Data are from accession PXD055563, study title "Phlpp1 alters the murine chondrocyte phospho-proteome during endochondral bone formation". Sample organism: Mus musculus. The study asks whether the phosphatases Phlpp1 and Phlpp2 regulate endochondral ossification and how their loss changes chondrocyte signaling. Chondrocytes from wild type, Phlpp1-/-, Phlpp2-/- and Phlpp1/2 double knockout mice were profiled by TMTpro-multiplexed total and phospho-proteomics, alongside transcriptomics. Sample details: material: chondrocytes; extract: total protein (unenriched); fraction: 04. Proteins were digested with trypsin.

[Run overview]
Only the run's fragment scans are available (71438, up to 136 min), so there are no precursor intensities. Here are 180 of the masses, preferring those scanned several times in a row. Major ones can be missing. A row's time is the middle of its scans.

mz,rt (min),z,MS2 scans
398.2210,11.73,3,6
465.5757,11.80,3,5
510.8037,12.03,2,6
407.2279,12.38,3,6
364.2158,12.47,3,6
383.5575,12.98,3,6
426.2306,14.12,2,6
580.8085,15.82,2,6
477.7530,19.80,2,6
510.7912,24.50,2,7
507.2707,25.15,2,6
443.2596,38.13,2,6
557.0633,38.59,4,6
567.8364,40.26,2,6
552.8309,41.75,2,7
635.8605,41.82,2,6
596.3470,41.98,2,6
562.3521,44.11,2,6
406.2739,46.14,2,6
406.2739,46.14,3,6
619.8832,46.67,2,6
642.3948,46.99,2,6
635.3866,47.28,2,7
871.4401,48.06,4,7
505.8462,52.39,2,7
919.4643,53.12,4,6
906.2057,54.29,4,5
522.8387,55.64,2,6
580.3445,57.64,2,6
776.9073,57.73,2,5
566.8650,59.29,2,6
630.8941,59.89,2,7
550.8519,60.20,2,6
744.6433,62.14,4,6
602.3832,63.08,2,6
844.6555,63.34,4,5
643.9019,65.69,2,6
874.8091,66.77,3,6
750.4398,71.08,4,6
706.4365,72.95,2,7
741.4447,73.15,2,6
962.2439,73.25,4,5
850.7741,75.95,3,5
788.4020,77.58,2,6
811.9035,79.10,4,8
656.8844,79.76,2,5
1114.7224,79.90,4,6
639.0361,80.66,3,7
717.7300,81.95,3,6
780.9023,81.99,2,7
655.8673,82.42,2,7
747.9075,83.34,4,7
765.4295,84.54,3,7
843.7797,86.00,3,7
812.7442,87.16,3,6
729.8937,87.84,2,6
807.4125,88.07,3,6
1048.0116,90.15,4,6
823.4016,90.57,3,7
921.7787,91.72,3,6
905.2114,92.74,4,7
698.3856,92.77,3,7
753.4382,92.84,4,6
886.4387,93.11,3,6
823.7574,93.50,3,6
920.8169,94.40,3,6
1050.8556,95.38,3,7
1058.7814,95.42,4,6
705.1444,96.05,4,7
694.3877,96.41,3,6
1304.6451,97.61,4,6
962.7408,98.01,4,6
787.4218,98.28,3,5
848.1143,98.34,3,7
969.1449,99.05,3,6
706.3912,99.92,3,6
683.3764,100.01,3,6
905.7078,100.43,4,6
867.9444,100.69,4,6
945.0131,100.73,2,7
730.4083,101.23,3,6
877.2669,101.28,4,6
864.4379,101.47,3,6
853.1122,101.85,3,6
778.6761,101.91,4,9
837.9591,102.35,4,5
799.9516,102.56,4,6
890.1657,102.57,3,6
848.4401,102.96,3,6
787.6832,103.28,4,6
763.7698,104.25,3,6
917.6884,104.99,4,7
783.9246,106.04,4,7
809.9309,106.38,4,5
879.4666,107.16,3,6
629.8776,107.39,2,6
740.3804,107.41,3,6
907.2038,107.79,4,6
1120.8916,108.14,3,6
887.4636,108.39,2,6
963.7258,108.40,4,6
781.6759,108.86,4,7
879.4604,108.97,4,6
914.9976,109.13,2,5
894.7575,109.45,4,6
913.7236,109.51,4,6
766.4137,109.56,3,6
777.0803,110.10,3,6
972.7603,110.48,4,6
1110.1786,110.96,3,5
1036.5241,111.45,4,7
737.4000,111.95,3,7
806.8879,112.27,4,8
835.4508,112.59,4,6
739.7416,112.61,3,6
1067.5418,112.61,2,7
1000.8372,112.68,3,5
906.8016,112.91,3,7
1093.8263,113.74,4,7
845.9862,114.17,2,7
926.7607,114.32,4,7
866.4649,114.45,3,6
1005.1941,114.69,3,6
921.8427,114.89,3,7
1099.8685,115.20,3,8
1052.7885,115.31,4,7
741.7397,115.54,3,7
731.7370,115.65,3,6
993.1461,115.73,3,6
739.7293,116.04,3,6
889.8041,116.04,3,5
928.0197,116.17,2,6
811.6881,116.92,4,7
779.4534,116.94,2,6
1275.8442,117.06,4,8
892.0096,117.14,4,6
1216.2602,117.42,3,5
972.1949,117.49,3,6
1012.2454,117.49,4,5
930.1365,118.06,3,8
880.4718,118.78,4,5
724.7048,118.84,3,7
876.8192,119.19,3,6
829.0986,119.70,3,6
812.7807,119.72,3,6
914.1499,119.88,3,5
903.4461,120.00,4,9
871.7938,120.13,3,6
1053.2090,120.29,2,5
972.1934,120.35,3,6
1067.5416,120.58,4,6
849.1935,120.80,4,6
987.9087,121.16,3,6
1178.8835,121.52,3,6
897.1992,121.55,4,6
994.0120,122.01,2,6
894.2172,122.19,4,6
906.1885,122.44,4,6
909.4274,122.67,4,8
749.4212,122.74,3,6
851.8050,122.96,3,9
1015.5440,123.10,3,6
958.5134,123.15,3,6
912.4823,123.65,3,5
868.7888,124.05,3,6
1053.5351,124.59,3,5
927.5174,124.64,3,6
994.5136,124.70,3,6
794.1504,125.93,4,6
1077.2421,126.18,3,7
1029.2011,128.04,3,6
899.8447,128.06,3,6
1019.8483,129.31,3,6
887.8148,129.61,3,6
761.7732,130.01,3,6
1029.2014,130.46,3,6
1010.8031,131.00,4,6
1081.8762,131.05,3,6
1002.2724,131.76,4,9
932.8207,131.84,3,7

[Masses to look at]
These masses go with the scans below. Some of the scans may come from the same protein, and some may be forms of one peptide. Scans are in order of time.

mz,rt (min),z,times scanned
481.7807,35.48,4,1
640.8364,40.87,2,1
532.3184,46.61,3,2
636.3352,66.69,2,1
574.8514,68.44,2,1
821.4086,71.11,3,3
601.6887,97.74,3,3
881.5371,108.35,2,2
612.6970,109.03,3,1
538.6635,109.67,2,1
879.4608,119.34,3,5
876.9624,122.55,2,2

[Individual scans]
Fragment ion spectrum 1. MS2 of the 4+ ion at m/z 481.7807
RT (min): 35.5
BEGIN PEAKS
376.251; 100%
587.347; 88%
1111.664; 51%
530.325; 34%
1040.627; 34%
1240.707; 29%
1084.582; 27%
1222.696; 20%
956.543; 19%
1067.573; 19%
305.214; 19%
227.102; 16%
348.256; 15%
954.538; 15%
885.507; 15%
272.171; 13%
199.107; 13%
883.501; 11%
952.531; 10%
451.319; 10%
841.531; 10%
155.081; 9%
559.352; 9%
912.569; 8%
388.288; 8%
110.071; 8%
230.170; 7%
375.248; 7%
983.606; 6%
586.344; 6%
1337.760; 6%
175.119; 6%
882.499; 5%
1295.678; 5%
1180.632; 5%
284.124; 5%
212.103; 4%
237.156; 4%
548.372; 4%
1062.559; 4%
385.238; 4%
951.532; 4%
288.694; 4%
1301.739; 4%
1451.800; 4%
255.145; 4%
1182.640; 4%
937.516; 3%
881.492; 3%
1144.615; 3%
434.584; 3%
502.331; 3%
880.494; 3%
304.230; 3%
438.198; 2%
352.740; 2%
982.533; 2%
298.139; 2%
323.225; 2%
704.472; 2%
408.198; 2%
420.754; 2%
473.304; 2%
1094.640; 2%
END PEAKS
Likeliest peptide: (+304.21)-APGGPEAGAAHK(+304.21)PR, 99%
From: RIKEN cDNA 2200002D01 gene (2200002D01Rik, Q9D809)
Marked peaks:
m/z 110.071: imm(H)
m/z 155.081: internal PG
m/z 175.119: y1
m/z 199.107: internal PE-CO
m/z 212.103: internal PGG
m/z 227.102: internal PE
m/z 255.145: y2-NH3
m/z 272.171: y2
m/z 284.124: internal GPE
m/z 298.139: internal PEA
m/z 305.214: intact tag
m/z 348.256: a1
m/z 352.740: y3^2+
m/z 376.251: b1
m/z 438.198: internal PGGPE
m/z 473.304: b2
m/z 502.331: a3
m/z 530.325: b3
m/z 559.352: a4
m/z 587.347: b4
m/z 704.472: y3
m/z 841.531: y4
m/z 912.569: y5
m/z 983.606: y6
m/z 1040.627: y7
m/z 1094.640: y8-NH3
m/z 1111.664: y8
m/z 1222.696: y9-H2O
m/z 1240.707: y9
m/z 1337.760: y10
m/z 1451.800: y12

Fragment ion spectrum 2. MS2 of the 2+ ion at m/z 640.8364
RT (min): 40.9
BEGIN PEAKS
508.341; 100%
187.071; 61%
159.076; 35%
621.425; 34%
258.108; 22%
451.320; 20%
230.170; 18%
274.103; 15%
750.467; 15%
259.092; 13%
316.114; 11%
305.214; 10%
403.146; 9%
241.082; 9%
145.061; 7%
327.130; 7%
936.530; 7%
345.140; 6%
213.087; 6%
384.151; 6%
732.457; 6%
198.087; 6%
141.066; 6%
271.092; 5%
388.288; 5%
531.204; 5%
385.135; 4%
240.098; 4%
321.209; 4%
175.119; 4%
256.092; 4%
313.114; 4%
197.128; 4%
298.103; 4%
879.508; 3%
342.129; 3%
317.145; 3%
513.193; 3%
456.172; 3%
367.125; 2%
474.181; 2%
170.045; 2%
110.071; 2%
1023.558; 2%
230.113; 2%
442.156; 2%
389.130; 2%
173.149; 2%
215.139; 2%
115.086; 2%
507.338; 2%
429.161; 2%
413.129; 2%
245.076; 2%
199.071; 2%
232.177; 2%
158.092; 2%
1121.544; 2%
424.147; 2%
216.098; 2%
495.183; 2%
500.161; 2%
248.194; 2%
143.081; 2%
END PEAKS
Likeliest peptide: DAASGEEIGK(+304.21), 99%
From: Thimet oligopeptidase (Thop1, Q8C1A5)
Marked peaks:
m/z 115.086: internal AA-CO
m/z 143.081: internal AA
m/z 145.061: internal SG
m/z 159.076: a2
m/z 187.071: b2
m/z 198.087: internal ASG-H2O
m/z 216.098: internal ASG
m/z 230.113: a3
m/z 240.098: b3-H2O
m/z 241.082: internal EE-H2O
m/z 256.092: internal SGE-H2O
m/z 258.108: b3
m/z 259.092: internal EE
m/z 274.103: internal SGE
m/z 298.103: internal GEE-H2O
m/z 305.214: intact tag
m/z 316.114: internal GEE
m/z 317.145: a4
m/z 327.130: b4-H2O
m/z 345.140: b4
m/z 384.151: b5-H2O
m/z 403.146: internal SGEE
m/z 451.320: y1
m/z 508.341: y2
m/z 513.193: b6-H2O
m/z 531.204: b6
m/z 621.425: y3
m/z 732.457: y4-H2O
m/z 750.467: y4
m/z 879.508: y5
m/z 936.530: y6
m/z 1023.558: y7

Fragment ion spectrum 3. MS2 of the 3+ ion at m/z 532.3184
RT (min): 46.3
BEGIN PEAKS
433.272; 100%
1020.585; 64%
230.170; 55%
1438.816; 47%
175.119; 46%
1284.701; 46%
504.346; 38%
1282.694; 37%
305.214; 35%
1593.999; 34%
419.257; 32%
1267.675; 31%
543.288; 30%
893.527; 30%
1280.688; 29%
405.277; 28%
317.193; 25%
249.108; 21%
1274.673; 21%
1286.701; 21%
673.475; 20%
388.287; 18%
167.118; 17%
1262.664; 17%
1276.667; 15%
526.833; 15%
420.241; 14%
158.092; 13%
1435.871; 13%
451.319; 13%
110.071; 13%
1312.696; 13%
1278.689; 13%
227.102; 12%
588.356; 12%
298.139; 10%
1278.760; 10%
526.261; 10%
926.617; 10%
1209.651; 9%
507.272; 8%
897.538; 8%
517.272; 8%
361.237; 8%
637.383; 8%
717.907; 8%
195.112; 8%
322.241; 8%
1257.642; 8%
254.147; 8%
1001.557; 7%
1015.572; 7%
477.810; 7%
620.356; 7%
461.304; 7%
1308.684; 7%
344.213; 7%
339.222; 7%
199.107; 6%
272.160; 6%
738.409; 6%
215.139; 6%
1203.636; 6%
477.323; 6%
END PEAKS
Likeliest peptide: (+304.21)-N(+0.98)SLK(+304.21)PEAAR, 99%
From: Thimet oligopeptidase (Thop1, Q8C1A5)
Marked peaks:
m/z 158.092: y1-NH3
m/z 175.119: y1
m/z 305.214: intact tag
m/z 317.193: y3
m/z 420.241: b1
m/z 507.272: b2
m/z 526.261: y5-NH3
m/z 526.833: b4^2+
m/z 543.288: y5
m/z 588.356: y8^2+
m/z 620.356: b3
m/z 1278.760: b6

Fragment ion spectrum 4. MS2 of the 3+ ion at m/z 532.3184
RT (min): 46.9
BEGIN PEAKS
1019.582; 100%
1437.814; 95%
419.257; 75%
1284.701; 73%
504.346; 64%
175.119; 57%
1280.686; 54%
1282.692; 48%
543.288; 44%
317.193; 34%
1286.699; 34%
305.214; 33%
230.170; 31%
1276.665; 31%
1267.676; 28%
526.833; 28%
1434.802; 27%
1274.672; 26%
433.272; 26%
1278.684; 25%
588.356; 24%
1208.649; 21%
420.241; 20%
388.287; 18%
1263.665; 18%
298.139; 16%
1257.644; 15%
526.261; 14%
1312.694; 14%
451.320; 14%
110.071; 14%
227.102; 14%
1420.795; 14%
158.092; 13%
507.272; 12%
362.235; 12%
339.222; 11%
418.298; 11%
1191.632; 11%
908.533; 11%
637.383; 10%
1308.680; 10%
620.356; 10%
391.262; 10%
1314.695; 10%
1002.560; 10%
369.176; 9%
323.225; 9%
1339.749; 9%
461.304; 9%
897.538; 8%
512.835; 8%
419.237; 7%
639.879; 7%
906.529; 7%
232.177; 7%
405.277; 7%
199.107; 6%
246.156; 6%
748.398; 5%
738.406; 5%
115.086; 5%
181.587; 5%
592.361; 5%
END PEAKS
Same precursor as scan 3. Recurring here: scan 3's b1, b2, b3, b4^2+, y1, y3, y5 and y8^2+.
Likeliest peptide: (+304.21)-N(+0.98)SLK(+304.21)PEAAR, 99%
From: Thimet oligopeptidase (Thop1, Q8C1A5)
Marked peaks:
m/z 158.092: y1-NH3
m/z 175.119: y1
m/z 246.156: y2
m/z 305.214: intact tag
m/z 317.193: y3
m/z 420.241: b1
m/z 507.272: b2
m/z 526.261: y5-NH3
m/z 526.833: b4^2+
m/z 543.288: y5
m/z 588.356: y8^2+
m/z 592.361: a3
m/z 620.356: b3
m/z 639.879: b6^2+

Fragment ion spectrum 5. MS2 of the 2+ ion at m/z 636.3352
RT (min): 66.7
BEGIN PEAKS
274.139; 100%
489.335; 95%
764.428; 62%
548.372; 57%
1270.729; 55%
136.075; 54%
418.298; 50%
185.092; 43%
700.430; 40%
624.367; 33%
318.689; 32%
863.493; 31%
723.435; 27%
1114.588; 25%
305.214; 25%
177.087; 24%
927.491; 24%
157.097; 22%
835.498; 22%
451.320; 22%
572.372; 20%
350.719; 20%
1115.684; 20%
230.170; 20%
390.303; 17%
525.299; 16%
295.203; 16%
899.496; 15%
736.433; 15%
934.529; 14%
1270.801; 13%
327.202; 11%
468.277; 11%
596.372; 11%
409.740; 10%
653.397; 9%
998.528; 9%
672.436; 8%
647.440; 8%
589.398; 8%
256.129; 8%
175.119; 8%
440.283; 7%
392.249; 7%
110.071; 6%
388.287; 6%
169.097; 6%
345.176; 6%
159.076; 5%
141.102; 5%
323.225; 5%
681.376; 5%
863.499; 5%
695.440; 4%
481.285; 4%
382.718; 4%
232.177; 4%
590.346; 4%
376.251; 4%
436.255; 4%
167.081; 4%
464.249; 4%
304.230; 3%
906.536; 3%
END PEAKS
Likeliest peptide: (+304.21)-LAM(+15.99)QYAPSA, 99%
From: Coatomer subunit epsilon (Cope, O89079)
Marked peaks:
m/z 136.075: imm(Y)
m/z 159.076: y2-H2O
m/z 177.087: y2
m/z 256.129: y3-H2O
m/z 274.139: y3
m/z 305.214: intact tag
m/z 345.176: y4
m/z 390.303: a1
m/z 418.298: b1
m/z 489.335: b2
m/z 572.372: b3-CH4SO
m/z 700.430: b4-CH4SO
m/z 736.433: a4
m/z 764.428: b4
m/z 863.493: b5-CH4SO
m/z 899.496: a5
m/z 927.491: b5
m/z 934.529: b6-CH4SO
m/z 998.528: b6

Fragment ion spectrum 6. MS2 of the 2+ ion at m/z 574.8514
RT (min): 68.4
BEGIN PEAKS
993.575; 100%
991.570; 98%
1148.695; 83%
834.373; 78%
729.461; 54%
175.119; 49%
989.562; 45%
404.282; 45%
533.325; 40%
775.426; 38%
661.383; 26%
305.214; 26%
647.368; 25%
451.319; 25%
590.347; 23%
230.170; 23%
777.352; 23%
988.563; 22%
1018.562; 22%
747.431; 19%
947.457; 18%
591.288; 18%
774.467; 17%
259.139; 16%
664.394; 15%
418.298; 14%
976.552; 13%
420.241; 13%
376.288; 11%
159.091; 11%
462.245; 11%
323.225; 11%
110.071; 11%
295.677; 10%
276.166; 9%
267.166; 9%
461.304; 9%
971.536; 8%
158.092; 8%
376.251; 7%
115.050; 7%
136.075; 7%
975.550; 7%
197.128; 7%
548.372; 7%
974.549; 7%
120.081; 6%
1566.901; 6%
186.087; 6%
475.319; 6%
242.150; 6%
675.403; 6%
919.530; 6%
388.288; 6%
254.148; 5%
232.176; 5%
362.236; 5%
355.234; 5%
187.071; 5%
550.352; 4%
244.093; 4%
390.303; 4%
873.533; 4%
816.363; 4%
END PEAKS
Likeliest peptide: (+304.21)-DLQLVTR, 99%
From: tRNA pseudouridine synthase Pus10 (Pus10, Q9D3U0)
Marked peaks:
m/z 158.092: y1-NH3
m/z 175.119: y1
m/z 259.139: y2-NH3
m/z 276.166: y2
m/z 305.214: intact tag
m/z 420.241: b1
m/z 533.325: b2
m/z 661.383: b3
m/z 729.461: y6
m/z 774.467: b4
m/z 873.533: b5
m/z 1148.695: parent

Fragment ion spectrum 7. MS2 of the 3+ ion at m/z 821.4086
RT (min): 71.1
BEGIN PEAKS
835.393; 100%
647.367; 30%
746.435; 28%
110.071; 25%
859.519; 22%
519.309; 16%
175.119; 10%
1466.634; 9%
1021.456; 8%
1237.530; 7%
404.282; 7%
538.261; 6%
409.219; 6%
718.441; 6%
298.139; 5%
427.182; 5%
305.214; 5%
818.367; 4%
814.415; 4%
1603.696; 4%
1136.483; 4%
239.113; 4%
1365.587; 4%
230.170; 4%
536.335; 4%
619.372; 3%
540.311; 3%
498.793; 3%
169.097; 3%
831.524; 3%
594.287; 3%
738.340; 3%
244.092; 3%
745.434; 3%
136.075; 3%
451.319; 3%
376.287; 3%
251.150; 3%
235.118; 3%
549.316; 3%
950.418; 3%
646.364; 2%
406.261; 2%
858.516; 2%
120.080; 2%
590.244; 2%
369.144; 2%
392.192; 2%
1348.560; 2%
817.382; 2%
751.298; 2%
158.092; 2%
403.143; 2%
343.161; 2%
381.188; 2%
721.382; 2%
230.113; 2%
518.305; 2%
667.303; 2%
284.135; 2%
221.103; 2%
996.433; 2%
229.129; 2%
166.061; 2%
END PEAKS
Likeliest peptide: (+304.21)-VDQVLHTQTDADPAEEYAR, 99%
From: Thimet oligopeptidase (Thop1, Q8C1A5)
Marked peaks:
m/z 110.071: imm(H)
m/z 136.075: imm(Y)
m/z 158.092: y1-NH3
m/z 169.097: internal PA
m/z 175.119: y1
m/z 221.103: internal HT-H2O
m/z 229.129: y2-NH3
m/z 230.113: internal TQ
m/z 239.113: internal HT
m/z 244.092: internal DQ
m/z 251.150: internal LH
m/z 298.139: internal PAE
m/z 305.214: intact tag
m/z 343.161: internal DQV
m/z 376.287: a1
m/z 392.192: y3-NH3
m/z 403.143: internal TDAD
m/z 404.282: b1
m/z 409.219: y3
m/z 427.182: internal PAEE
m/z 498.793: b6^2+
m/z 519.309: b2
m/z 538.261: y4
m/z 540.311: b7-H2O^2+
m/z 549.316: b7^2+
m/z 590.244: internal PAEEY
m/z 619.372: a3
m/z 647.367: b3
m/z 667.303: y5
m/z 718.441: a4
m/z 721.382: b10^2+
m/z 738.340: y6
m/z 746.435: b4
m/z 814.415: b12^2+
m/z 817.382: y7-H2O
m/z 818.367: y7-NH3
m/z 831.524: a5
m/z 835.393: y7
m/z 859.519: b5
m/z 950.418: y8
m/z 1021.456: y9
m/z 1136.483: y10
m/z 1237.530: y11
m/z 1348.560: y12-NH3
m/z 1365.587: y12
m/z 1466.634: y13
m/z 1603.696: y14

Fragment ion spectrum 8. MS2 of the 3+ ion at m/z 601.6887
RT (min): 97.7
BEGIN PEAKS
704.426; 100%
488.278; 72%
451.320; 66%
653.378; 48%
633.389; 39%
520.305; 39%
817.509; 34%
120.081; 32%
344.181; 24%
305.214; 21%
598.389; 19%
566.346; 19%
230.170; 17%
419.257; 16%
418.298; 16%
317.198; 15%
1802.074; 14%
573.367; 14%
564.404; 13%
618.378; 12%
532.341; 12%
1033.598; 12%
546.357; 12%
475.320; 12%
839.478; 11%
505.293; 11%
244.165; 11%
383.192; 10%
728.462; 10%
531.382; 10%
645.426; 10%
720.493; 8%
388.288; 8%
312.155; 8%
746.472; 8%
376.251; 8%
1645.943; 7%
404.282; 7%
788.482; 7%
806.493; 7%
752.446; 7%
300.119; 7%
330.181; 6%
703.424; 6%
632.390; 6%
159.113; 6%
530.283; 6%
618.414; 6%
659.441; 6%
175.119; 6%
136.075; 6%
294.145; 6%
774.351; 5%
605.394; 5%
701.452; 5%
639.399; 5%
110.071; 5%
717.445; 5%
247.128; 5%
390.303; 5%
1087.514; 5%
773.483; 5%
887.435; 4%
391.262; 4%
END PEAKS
Likeliest peptide: (+304.21)-SQLALFSVSDK(+304.21), 99%
From: Bifunctional purine biosynthesis protein ATIC (Atic, Q9CWJ9)
Marked peaks:
m/z 120.081: imm(F)
m/z 305.214: intact tag
m/z 451.320: y1
m/z 520.305: b2
m/z 566.346: y2
m/z 605.394: a3
m/z 633.389: b3
m/z 653.378: y3
m/z 704.426: b4
m/z 752.446: y4
m/z 817.509: b5
m/z 839.478: y5
m/z 1033.598: b7-H2O

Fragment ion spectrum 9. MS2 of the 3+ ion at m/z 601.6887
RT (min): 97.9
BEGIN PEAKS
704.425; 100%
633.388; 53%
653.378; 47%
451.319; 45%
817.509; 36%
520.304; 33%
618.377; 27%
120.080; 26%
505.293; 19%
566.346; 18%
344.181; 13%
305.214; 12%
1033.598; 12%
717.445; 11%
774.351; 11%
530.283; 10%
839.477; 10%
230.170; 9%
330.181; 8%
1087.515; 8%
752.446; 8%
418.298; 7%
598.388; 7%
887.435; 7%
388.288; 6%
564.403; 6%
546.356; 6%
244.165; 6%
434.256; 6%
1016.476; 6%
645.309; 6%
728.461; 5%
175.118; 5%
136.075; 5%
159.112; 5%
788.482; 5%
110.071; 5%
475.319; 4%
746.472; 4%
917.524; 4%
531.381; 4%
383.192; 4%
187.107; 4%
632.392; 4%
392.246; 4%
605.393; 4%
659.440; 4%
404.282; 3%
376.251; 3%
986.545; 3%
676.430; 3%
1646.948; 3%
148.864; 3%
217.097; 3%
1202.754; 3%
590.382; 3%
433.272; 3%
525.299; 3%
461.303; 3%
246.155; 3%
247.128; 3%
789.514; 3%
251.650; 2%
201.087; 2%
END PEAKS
The same precursor as scan 8 and at about the same time. Recurring here: that scan's b3, b4, b5, y1, y2, y3, y4 and y5.
Likeliest peptide: (+304.21)-SQLALFSVSDK(+304.21), 99%
From: Bifunctional purine biosynthesis protein ATIC (Atic, Q9CWJ9)
Marked peaks:
m/z 120.080: imm(F)
m/z 159.112: internal SV-CO
m/z 187.107: internal SV
m/z 305.214: intact tag
m/z 392.246: b1
m/z 451.319: y1
m/z 520.304: b2
m/z 566.346: y2
m/z 605.393: a3
m/z 633.388: b3
m/z 653.378: y3
m/z 676.430: a4
m/z 704.425: b4
m/z 752.446: y4
m/z 789.514: a5
m/z 817.509: b5
m/z 839.477: y5
m/z 986.545: y6
m/z 1033.598: b7-H2O

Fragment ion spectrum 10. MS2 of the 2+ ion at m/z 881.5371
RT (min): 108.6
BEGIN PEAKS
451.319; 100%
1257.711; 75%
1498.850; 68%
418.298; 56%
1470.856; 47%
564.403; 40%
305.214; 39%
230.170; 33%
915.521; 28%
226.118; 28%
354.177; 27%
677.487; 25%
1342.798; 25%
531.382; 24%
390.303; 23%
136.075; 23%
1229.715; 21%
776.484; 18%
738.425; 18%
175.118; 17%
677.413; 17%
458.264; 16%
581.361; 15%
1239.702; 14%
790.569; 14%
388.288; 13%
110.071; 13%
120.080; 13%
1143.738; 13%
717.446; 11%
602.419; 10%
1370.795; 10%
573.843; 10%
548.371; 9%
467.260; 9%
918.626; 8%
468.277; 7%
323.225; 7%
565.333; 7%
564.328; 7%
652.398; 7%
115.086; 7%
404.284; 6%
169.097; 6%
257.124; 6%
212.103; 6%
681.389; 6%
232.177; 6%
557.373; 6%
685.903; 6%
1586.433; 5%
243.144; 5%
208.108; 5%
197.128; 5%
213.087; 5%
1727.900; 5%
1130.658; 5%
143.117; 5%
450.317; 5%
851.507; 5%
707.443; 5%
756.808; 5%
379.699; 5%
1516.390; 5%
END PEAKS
Likeliest peptide: not identified

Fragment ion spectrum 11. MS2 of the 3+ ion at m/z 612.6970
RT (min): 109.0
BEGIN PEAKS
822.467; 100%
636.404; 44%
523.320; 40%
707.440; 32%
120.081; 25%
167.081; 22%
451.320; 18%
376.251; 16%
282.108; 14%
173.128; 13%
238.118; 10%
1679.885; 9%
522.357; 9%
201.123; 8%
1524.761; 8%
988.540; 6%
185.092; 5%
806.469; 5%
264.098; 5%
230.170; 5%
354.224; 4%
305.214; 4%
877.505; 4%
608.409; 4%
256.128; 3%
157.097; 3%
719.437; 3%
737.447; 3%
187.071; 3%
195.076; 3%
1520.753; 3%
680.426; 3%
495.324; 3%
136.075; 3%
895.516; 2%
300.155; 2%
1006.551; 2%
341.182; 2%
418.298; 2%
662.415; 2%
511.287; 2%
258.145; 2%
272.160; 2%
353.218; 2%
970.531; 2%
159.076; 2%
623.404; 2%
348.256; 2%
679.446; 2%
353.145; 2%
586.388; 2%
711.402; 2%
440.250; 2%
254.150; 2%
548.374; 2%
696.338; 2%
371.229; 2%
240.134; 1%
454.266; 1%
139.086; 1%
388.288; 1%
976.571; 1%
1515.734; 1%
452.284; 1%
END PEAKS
Likeliest peptide: SLASLGLSLVASGGTAK(+304.21), 99%
From: Bifunctional purine biosynthesis protein ATIC (Atic, Q9CWJ9)
Marked peaks:
m/z 173.128: a2
m/z 201.123: b2
m/z 254.150: b3-H2O
m/z 272.160: b3
m/z 305.214: intact tag
m/z 341.182: b4-H2O
m/z 451.320: y1
m/z 454.266: b5-H2O
m/z 511.287: b6-H2O
m/z 522.357: y2
m/z 623.404: y3
m/z 662.415: y4-H2O
m/z 680.426: y4
m/z 711.402: b8-H2O
m/z 719.437: y5-H2O
m/z 737.447: y5
m/z 806.469: y6-H2O
m/z 877.505: y7-H2O
m/z 895.516: y7
m/z 976.571: y8-H2O

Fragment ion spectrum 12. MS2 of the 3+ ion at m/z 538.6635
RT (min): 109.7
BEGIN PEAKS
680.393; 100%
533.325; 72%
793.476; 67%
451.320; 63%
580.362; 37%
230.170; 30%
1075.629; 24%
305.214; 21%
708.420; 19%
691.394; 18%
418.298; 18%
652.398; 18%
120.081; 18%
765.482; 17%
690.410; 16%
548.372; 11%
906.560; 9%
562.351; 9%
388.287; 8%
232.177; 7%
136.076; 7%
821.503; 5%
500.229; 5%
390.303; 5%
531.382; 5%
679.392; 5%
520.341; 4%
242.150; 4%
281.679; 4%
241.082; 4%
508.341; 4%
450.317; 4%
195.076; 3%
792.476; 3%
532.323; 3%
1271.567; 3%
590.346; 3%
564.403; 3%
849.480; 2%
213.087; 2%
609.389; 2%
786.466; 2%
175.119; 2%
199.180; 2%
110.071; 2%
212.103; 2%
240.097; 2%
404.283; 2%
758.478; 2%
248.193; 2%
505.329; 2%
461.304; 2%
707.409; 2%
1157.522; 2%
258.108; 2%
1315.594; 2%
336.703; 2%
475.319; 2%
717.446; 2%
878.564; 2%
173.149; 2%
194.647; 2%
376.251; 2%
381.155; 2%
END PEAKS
Likeliest peptide: (+304.21)-LDFLLQEK(+304.21), 99%
From: Protein WWC2 (Wwc2, Q6NXJ0)
Marked peaks:
m/z 120.081: imm(F)
m/z 240.097: internal QE-H2O
m/z 242.150: internal LQ
m/z 258.108: internal QE
m/z 281.679: y2-H2O^2+
m/z 305.214: intact tag
m/z 390.303: a1
m/z 418.298: b1
m/z 451.320: y1
m/z 505.329: a2
m/z 532.323: y6-H2O^2+
m/z 533.325: b2
m/z 562.351: y2-H2O
m/z 580.362: y2
m/z 652.398: a3
m/z 680.393: b3
m/z 690.410: y3-H2O
m/z 691.394: y3-NH3
m/z 708.420: y3
m/z 765.482: a4
m/z 793.476: b4
m/z 821.503: y4
m/z 878.564: a5
m/z 906.560: b5

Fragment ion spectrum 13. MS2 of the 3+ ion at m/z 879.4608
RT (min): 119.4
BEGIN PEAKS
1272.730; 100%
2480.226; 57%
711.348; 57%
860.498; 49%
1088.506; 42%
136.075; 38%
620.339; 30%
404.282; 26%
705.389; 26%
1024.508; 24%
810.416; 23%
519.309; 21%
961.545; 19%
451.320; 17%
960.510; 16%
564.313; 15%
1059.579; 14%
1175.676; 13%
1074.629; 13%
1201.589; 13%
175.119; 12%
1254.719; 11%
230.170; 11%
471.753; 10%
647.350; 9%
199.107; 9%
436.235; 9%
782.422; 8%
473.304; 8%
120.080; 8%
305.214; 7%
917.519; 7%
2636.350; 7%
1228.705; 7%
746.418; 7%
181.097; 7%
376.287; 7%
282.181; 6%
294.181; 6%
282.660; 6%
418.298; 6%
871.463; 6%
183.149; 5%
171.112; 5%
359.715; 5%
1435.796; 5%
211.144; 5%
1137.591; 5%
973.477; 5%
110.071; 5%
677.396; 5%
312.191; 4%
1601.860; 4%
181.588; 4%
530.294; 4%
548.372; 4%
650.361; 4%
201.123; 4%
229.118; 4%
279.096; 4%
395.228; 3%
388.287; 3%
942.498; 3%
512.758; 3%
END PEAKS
Likeliest peptide: (+304.21)-VC(+57.02)M(+15.99)VYDLYPTLTPLAVAYAR, 99%
From: Bifunctional purine biosynthesis protein ATIC (Atic, Q9CWJ9)
Marked peaks:
m/z 136.075: imm(Y)
m/z 171.112: internal AV
m/z 175.119: y1
m/z 181.097: internal PT-H2O
m/z 183.149: internal PL-CO
m/z 199.107: internal PT
m/z 201.123: internal DL-CO
m/z 211.144: internal PL
m/z 229.118: internal DL
m/z 279.096: internal YD
m/z 282.181: internal PLA
m/z 294.181: internal PTL-H2O
m/z 305.214: intact tag
m/z 312.191: internal PTL
m/z 376.287: a1
m/z 404.282: b1
m/z 564.313: b2
m/z 647.350: b3-CH4SO
m/z 650.361: y6
m/z 711.348: b3
m/z 746.418: y7-NH3
m/z 782.422: a4
m/z 810.416: b4
m/z 860.498: y8
m/z 961.545: y9
m/z 973.477: b5
m/z 1024.508: b6-CH4SO
m/z 1074.629: y10
m/z 1088.506: b6
m/z 1137.591: b7-CH4SO
m/z 1175.676: y11
m/z 1201.589: b7
m/z 1254.719: y12-H2O
m/z 1272.730: y12
m/z 1435.796: y13

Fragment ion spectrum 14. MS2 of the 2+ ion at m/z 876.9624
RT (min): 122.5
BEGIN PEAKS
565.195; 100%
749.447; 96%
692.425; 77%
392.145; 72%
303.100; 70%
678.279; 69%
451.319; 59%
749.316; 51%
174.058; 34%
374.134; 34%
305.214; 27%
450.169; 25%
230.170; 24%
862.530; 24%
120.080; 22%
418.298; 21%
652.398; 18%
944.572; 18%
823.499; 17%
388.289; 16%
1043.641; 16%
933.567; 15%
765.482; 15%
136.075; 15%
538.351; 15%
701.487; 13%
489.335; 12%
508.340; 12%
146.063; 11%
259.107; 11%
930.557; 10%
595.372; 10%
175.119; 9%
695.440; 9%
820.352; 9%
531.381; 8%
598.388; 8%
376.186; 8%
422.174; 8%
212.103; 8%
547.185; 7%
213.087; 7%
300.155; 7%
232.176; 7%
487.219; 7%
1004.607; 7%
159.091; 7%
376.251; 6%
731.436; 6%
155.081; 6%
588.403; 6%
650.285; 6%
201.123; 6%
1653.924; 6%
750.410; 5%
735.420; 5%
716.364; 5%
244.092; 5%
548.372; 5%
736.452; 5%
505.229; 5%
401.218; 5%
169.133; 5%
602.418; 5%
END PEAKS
Likeliest peptide: (+42.01)-MEFDLAAALGPGSK(+304.21), 99%
From: RIKEN cDNA 2200002D01 gene (2200002D01Rik, Q9D809)
Marked peaks:
m/z 120.080: imm(F)
m/z 146.063: a1
m/z 155.081: internal GP
m/z 174.058: b1
m/z 212.103: internal GPG
m/z 300.155: internal DLA
m/z 303.100: b2
m/z 305.214: intact tag
m/z 374.134: internal EFD-H2O
m/z 376.186: internal FDL
m/z 392.145: internal EFD
m/z 422.174: a3
m/z 450.169: b3
m/z 451.319: y1
m/z 505.229: internal EFDL
m/z 538.351: y2
m/z 547.185: b4-H2O
m/z 565.195: b4
m/z 595.372: y3
m/z 650.285: a5
m/z 678.279: b5
m/z 692.425: y4
m/z 731.436: y5-H2O
m/z 749.316: b6
m/z 749.447: y5
m/z 820.352: b7
m/z 862.530: y6
m/z 933.567: y7
m/z 1004.607: y8

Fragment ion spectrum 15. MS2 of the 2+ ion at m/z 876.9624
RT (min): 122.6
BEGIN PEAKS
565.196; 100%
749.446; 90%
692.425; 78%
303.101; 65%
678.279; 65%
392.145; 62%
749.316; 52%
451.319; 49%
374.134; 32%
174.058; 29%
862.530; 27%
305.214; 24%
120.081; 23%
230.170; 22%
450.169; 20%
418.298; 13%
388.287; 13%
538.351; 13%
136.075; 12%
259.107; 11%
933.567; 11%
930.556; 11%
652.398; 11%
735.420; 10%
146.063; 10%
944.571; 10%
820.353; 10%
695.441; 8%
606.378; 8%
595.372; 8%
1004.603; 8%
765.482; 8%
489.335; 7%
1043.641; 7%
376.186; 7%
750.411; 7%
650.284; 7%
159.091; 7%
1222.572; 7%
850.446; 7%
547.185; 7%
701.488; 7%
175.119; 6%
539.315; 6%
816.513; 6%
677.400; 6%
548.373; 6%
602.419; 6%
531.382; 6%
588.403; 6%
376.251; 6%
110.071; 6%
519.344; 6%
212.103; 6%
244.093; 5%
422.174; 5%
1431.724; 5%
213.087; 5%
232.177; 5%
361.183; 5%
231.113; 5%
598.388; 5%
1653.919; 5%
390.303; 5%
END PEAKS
The same precursor as scan 14 and at about the same time. Recurring here: scan 14's y1, y2, y3, y4, y5, y6, y7 and y8.
Likeliest peptide: (+42.01)-MEFDLAAALGPGSK(+304.21), 99%
From: RIKEN cDNA 2200002D01 gene (2200002D01Rik, Q9D809)
Marked peaks:
m/z 120.081: imm(F)
m/z 146.063: a1
m/z 174.058: b1
m/z 212.103: internal GPG
m/z 303.101: b2
m/z 305.214: intact tag
m/z 374.134: internal EFD-H2O
m/z 376.186: internal FDL
m/z 392.145: internal EFD
m/z 422.174: a3
m/z 450.169: b3
m/z 451.319: y1
m/z 538.351: y2
m/z 547.185: b4-H2O
m/z 565.196: b4
m/z 595.372: y3
m/z 650.284: a5
m/z 678.279: b5
m/z 692.425: y4
m/z 749.316: b6
m/z 749.446: y5
m/z 820.353: b7
m/z 862.530: y6
m/z 933.567: y7
m/z 1004.603: y8

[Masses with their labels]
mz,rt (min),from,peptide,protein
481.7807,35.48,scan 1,(+304.21)-APGGPEAGAAHK(+304.21)PR,RIKEN cDNA 2200002D01 gene (Q9D809)
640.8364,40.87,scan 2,DAASGEEIGK(+304.21),Thop1
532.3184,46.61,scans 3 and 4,(+304.21)-N(+0.98)SLK(+304.21)PEAAR,Thop1
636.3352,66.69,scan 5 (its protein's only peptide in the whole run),(+304.21)-LAM(+15.99)QYAPSA,Cope (rests on one peptide)
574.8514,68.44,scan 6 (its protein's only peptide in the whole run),(+304.21)-DLQLVTR,Pus10 (rests on one peptide)
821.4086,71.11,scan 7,(+304.21)-VDQVLHTQTDADPAEEYAR,Thop1
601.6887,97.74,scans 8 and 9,(+304.21)-SQLALFSVSDK(+304.21),Atic
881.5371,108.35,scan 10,unknown,-
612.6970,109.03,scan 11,SLASLGLSLVASGGTAK(+304.21),Atic
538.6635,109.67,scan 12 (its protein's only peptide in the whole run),(+304.21)-LDFLLQEK(+304.21),Wwc2 (rests on one peptide)
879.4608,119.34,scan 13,(+304.21)-VC(+57.02)M(+15.99)VYDLYPTLTPLAVAYAR,Atic
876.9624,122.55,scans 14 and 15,(+42.01)-MEFDLAAALGPGSK(+304.21),RIKEN cDNA 2200002D01 gene (Q9D809)

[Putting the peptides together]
- Scans 1, 14 and 15: 2 peptides of RIKEN cDNA 2200002D01 gene (2200002D01Rik, Q9D809). These scans cover residues 1-14 and 32-45 of its 114 residues.
- Scans 2, 3, 4 and 7: 3 peptides of Thimet oligopeptidase (Thop1, Q8C1A5). These scans cover residues 132-140, 401-410 and 560-578 of its 687 residues.
- Scans 8, 9, 11 and 13: 3 peptides of Bifunctional purine biosynthesis protein ATIC (Atic, Q9CWJ9). These scans cover residues 4-14, 23-39 and 286-305 of its 592 residues.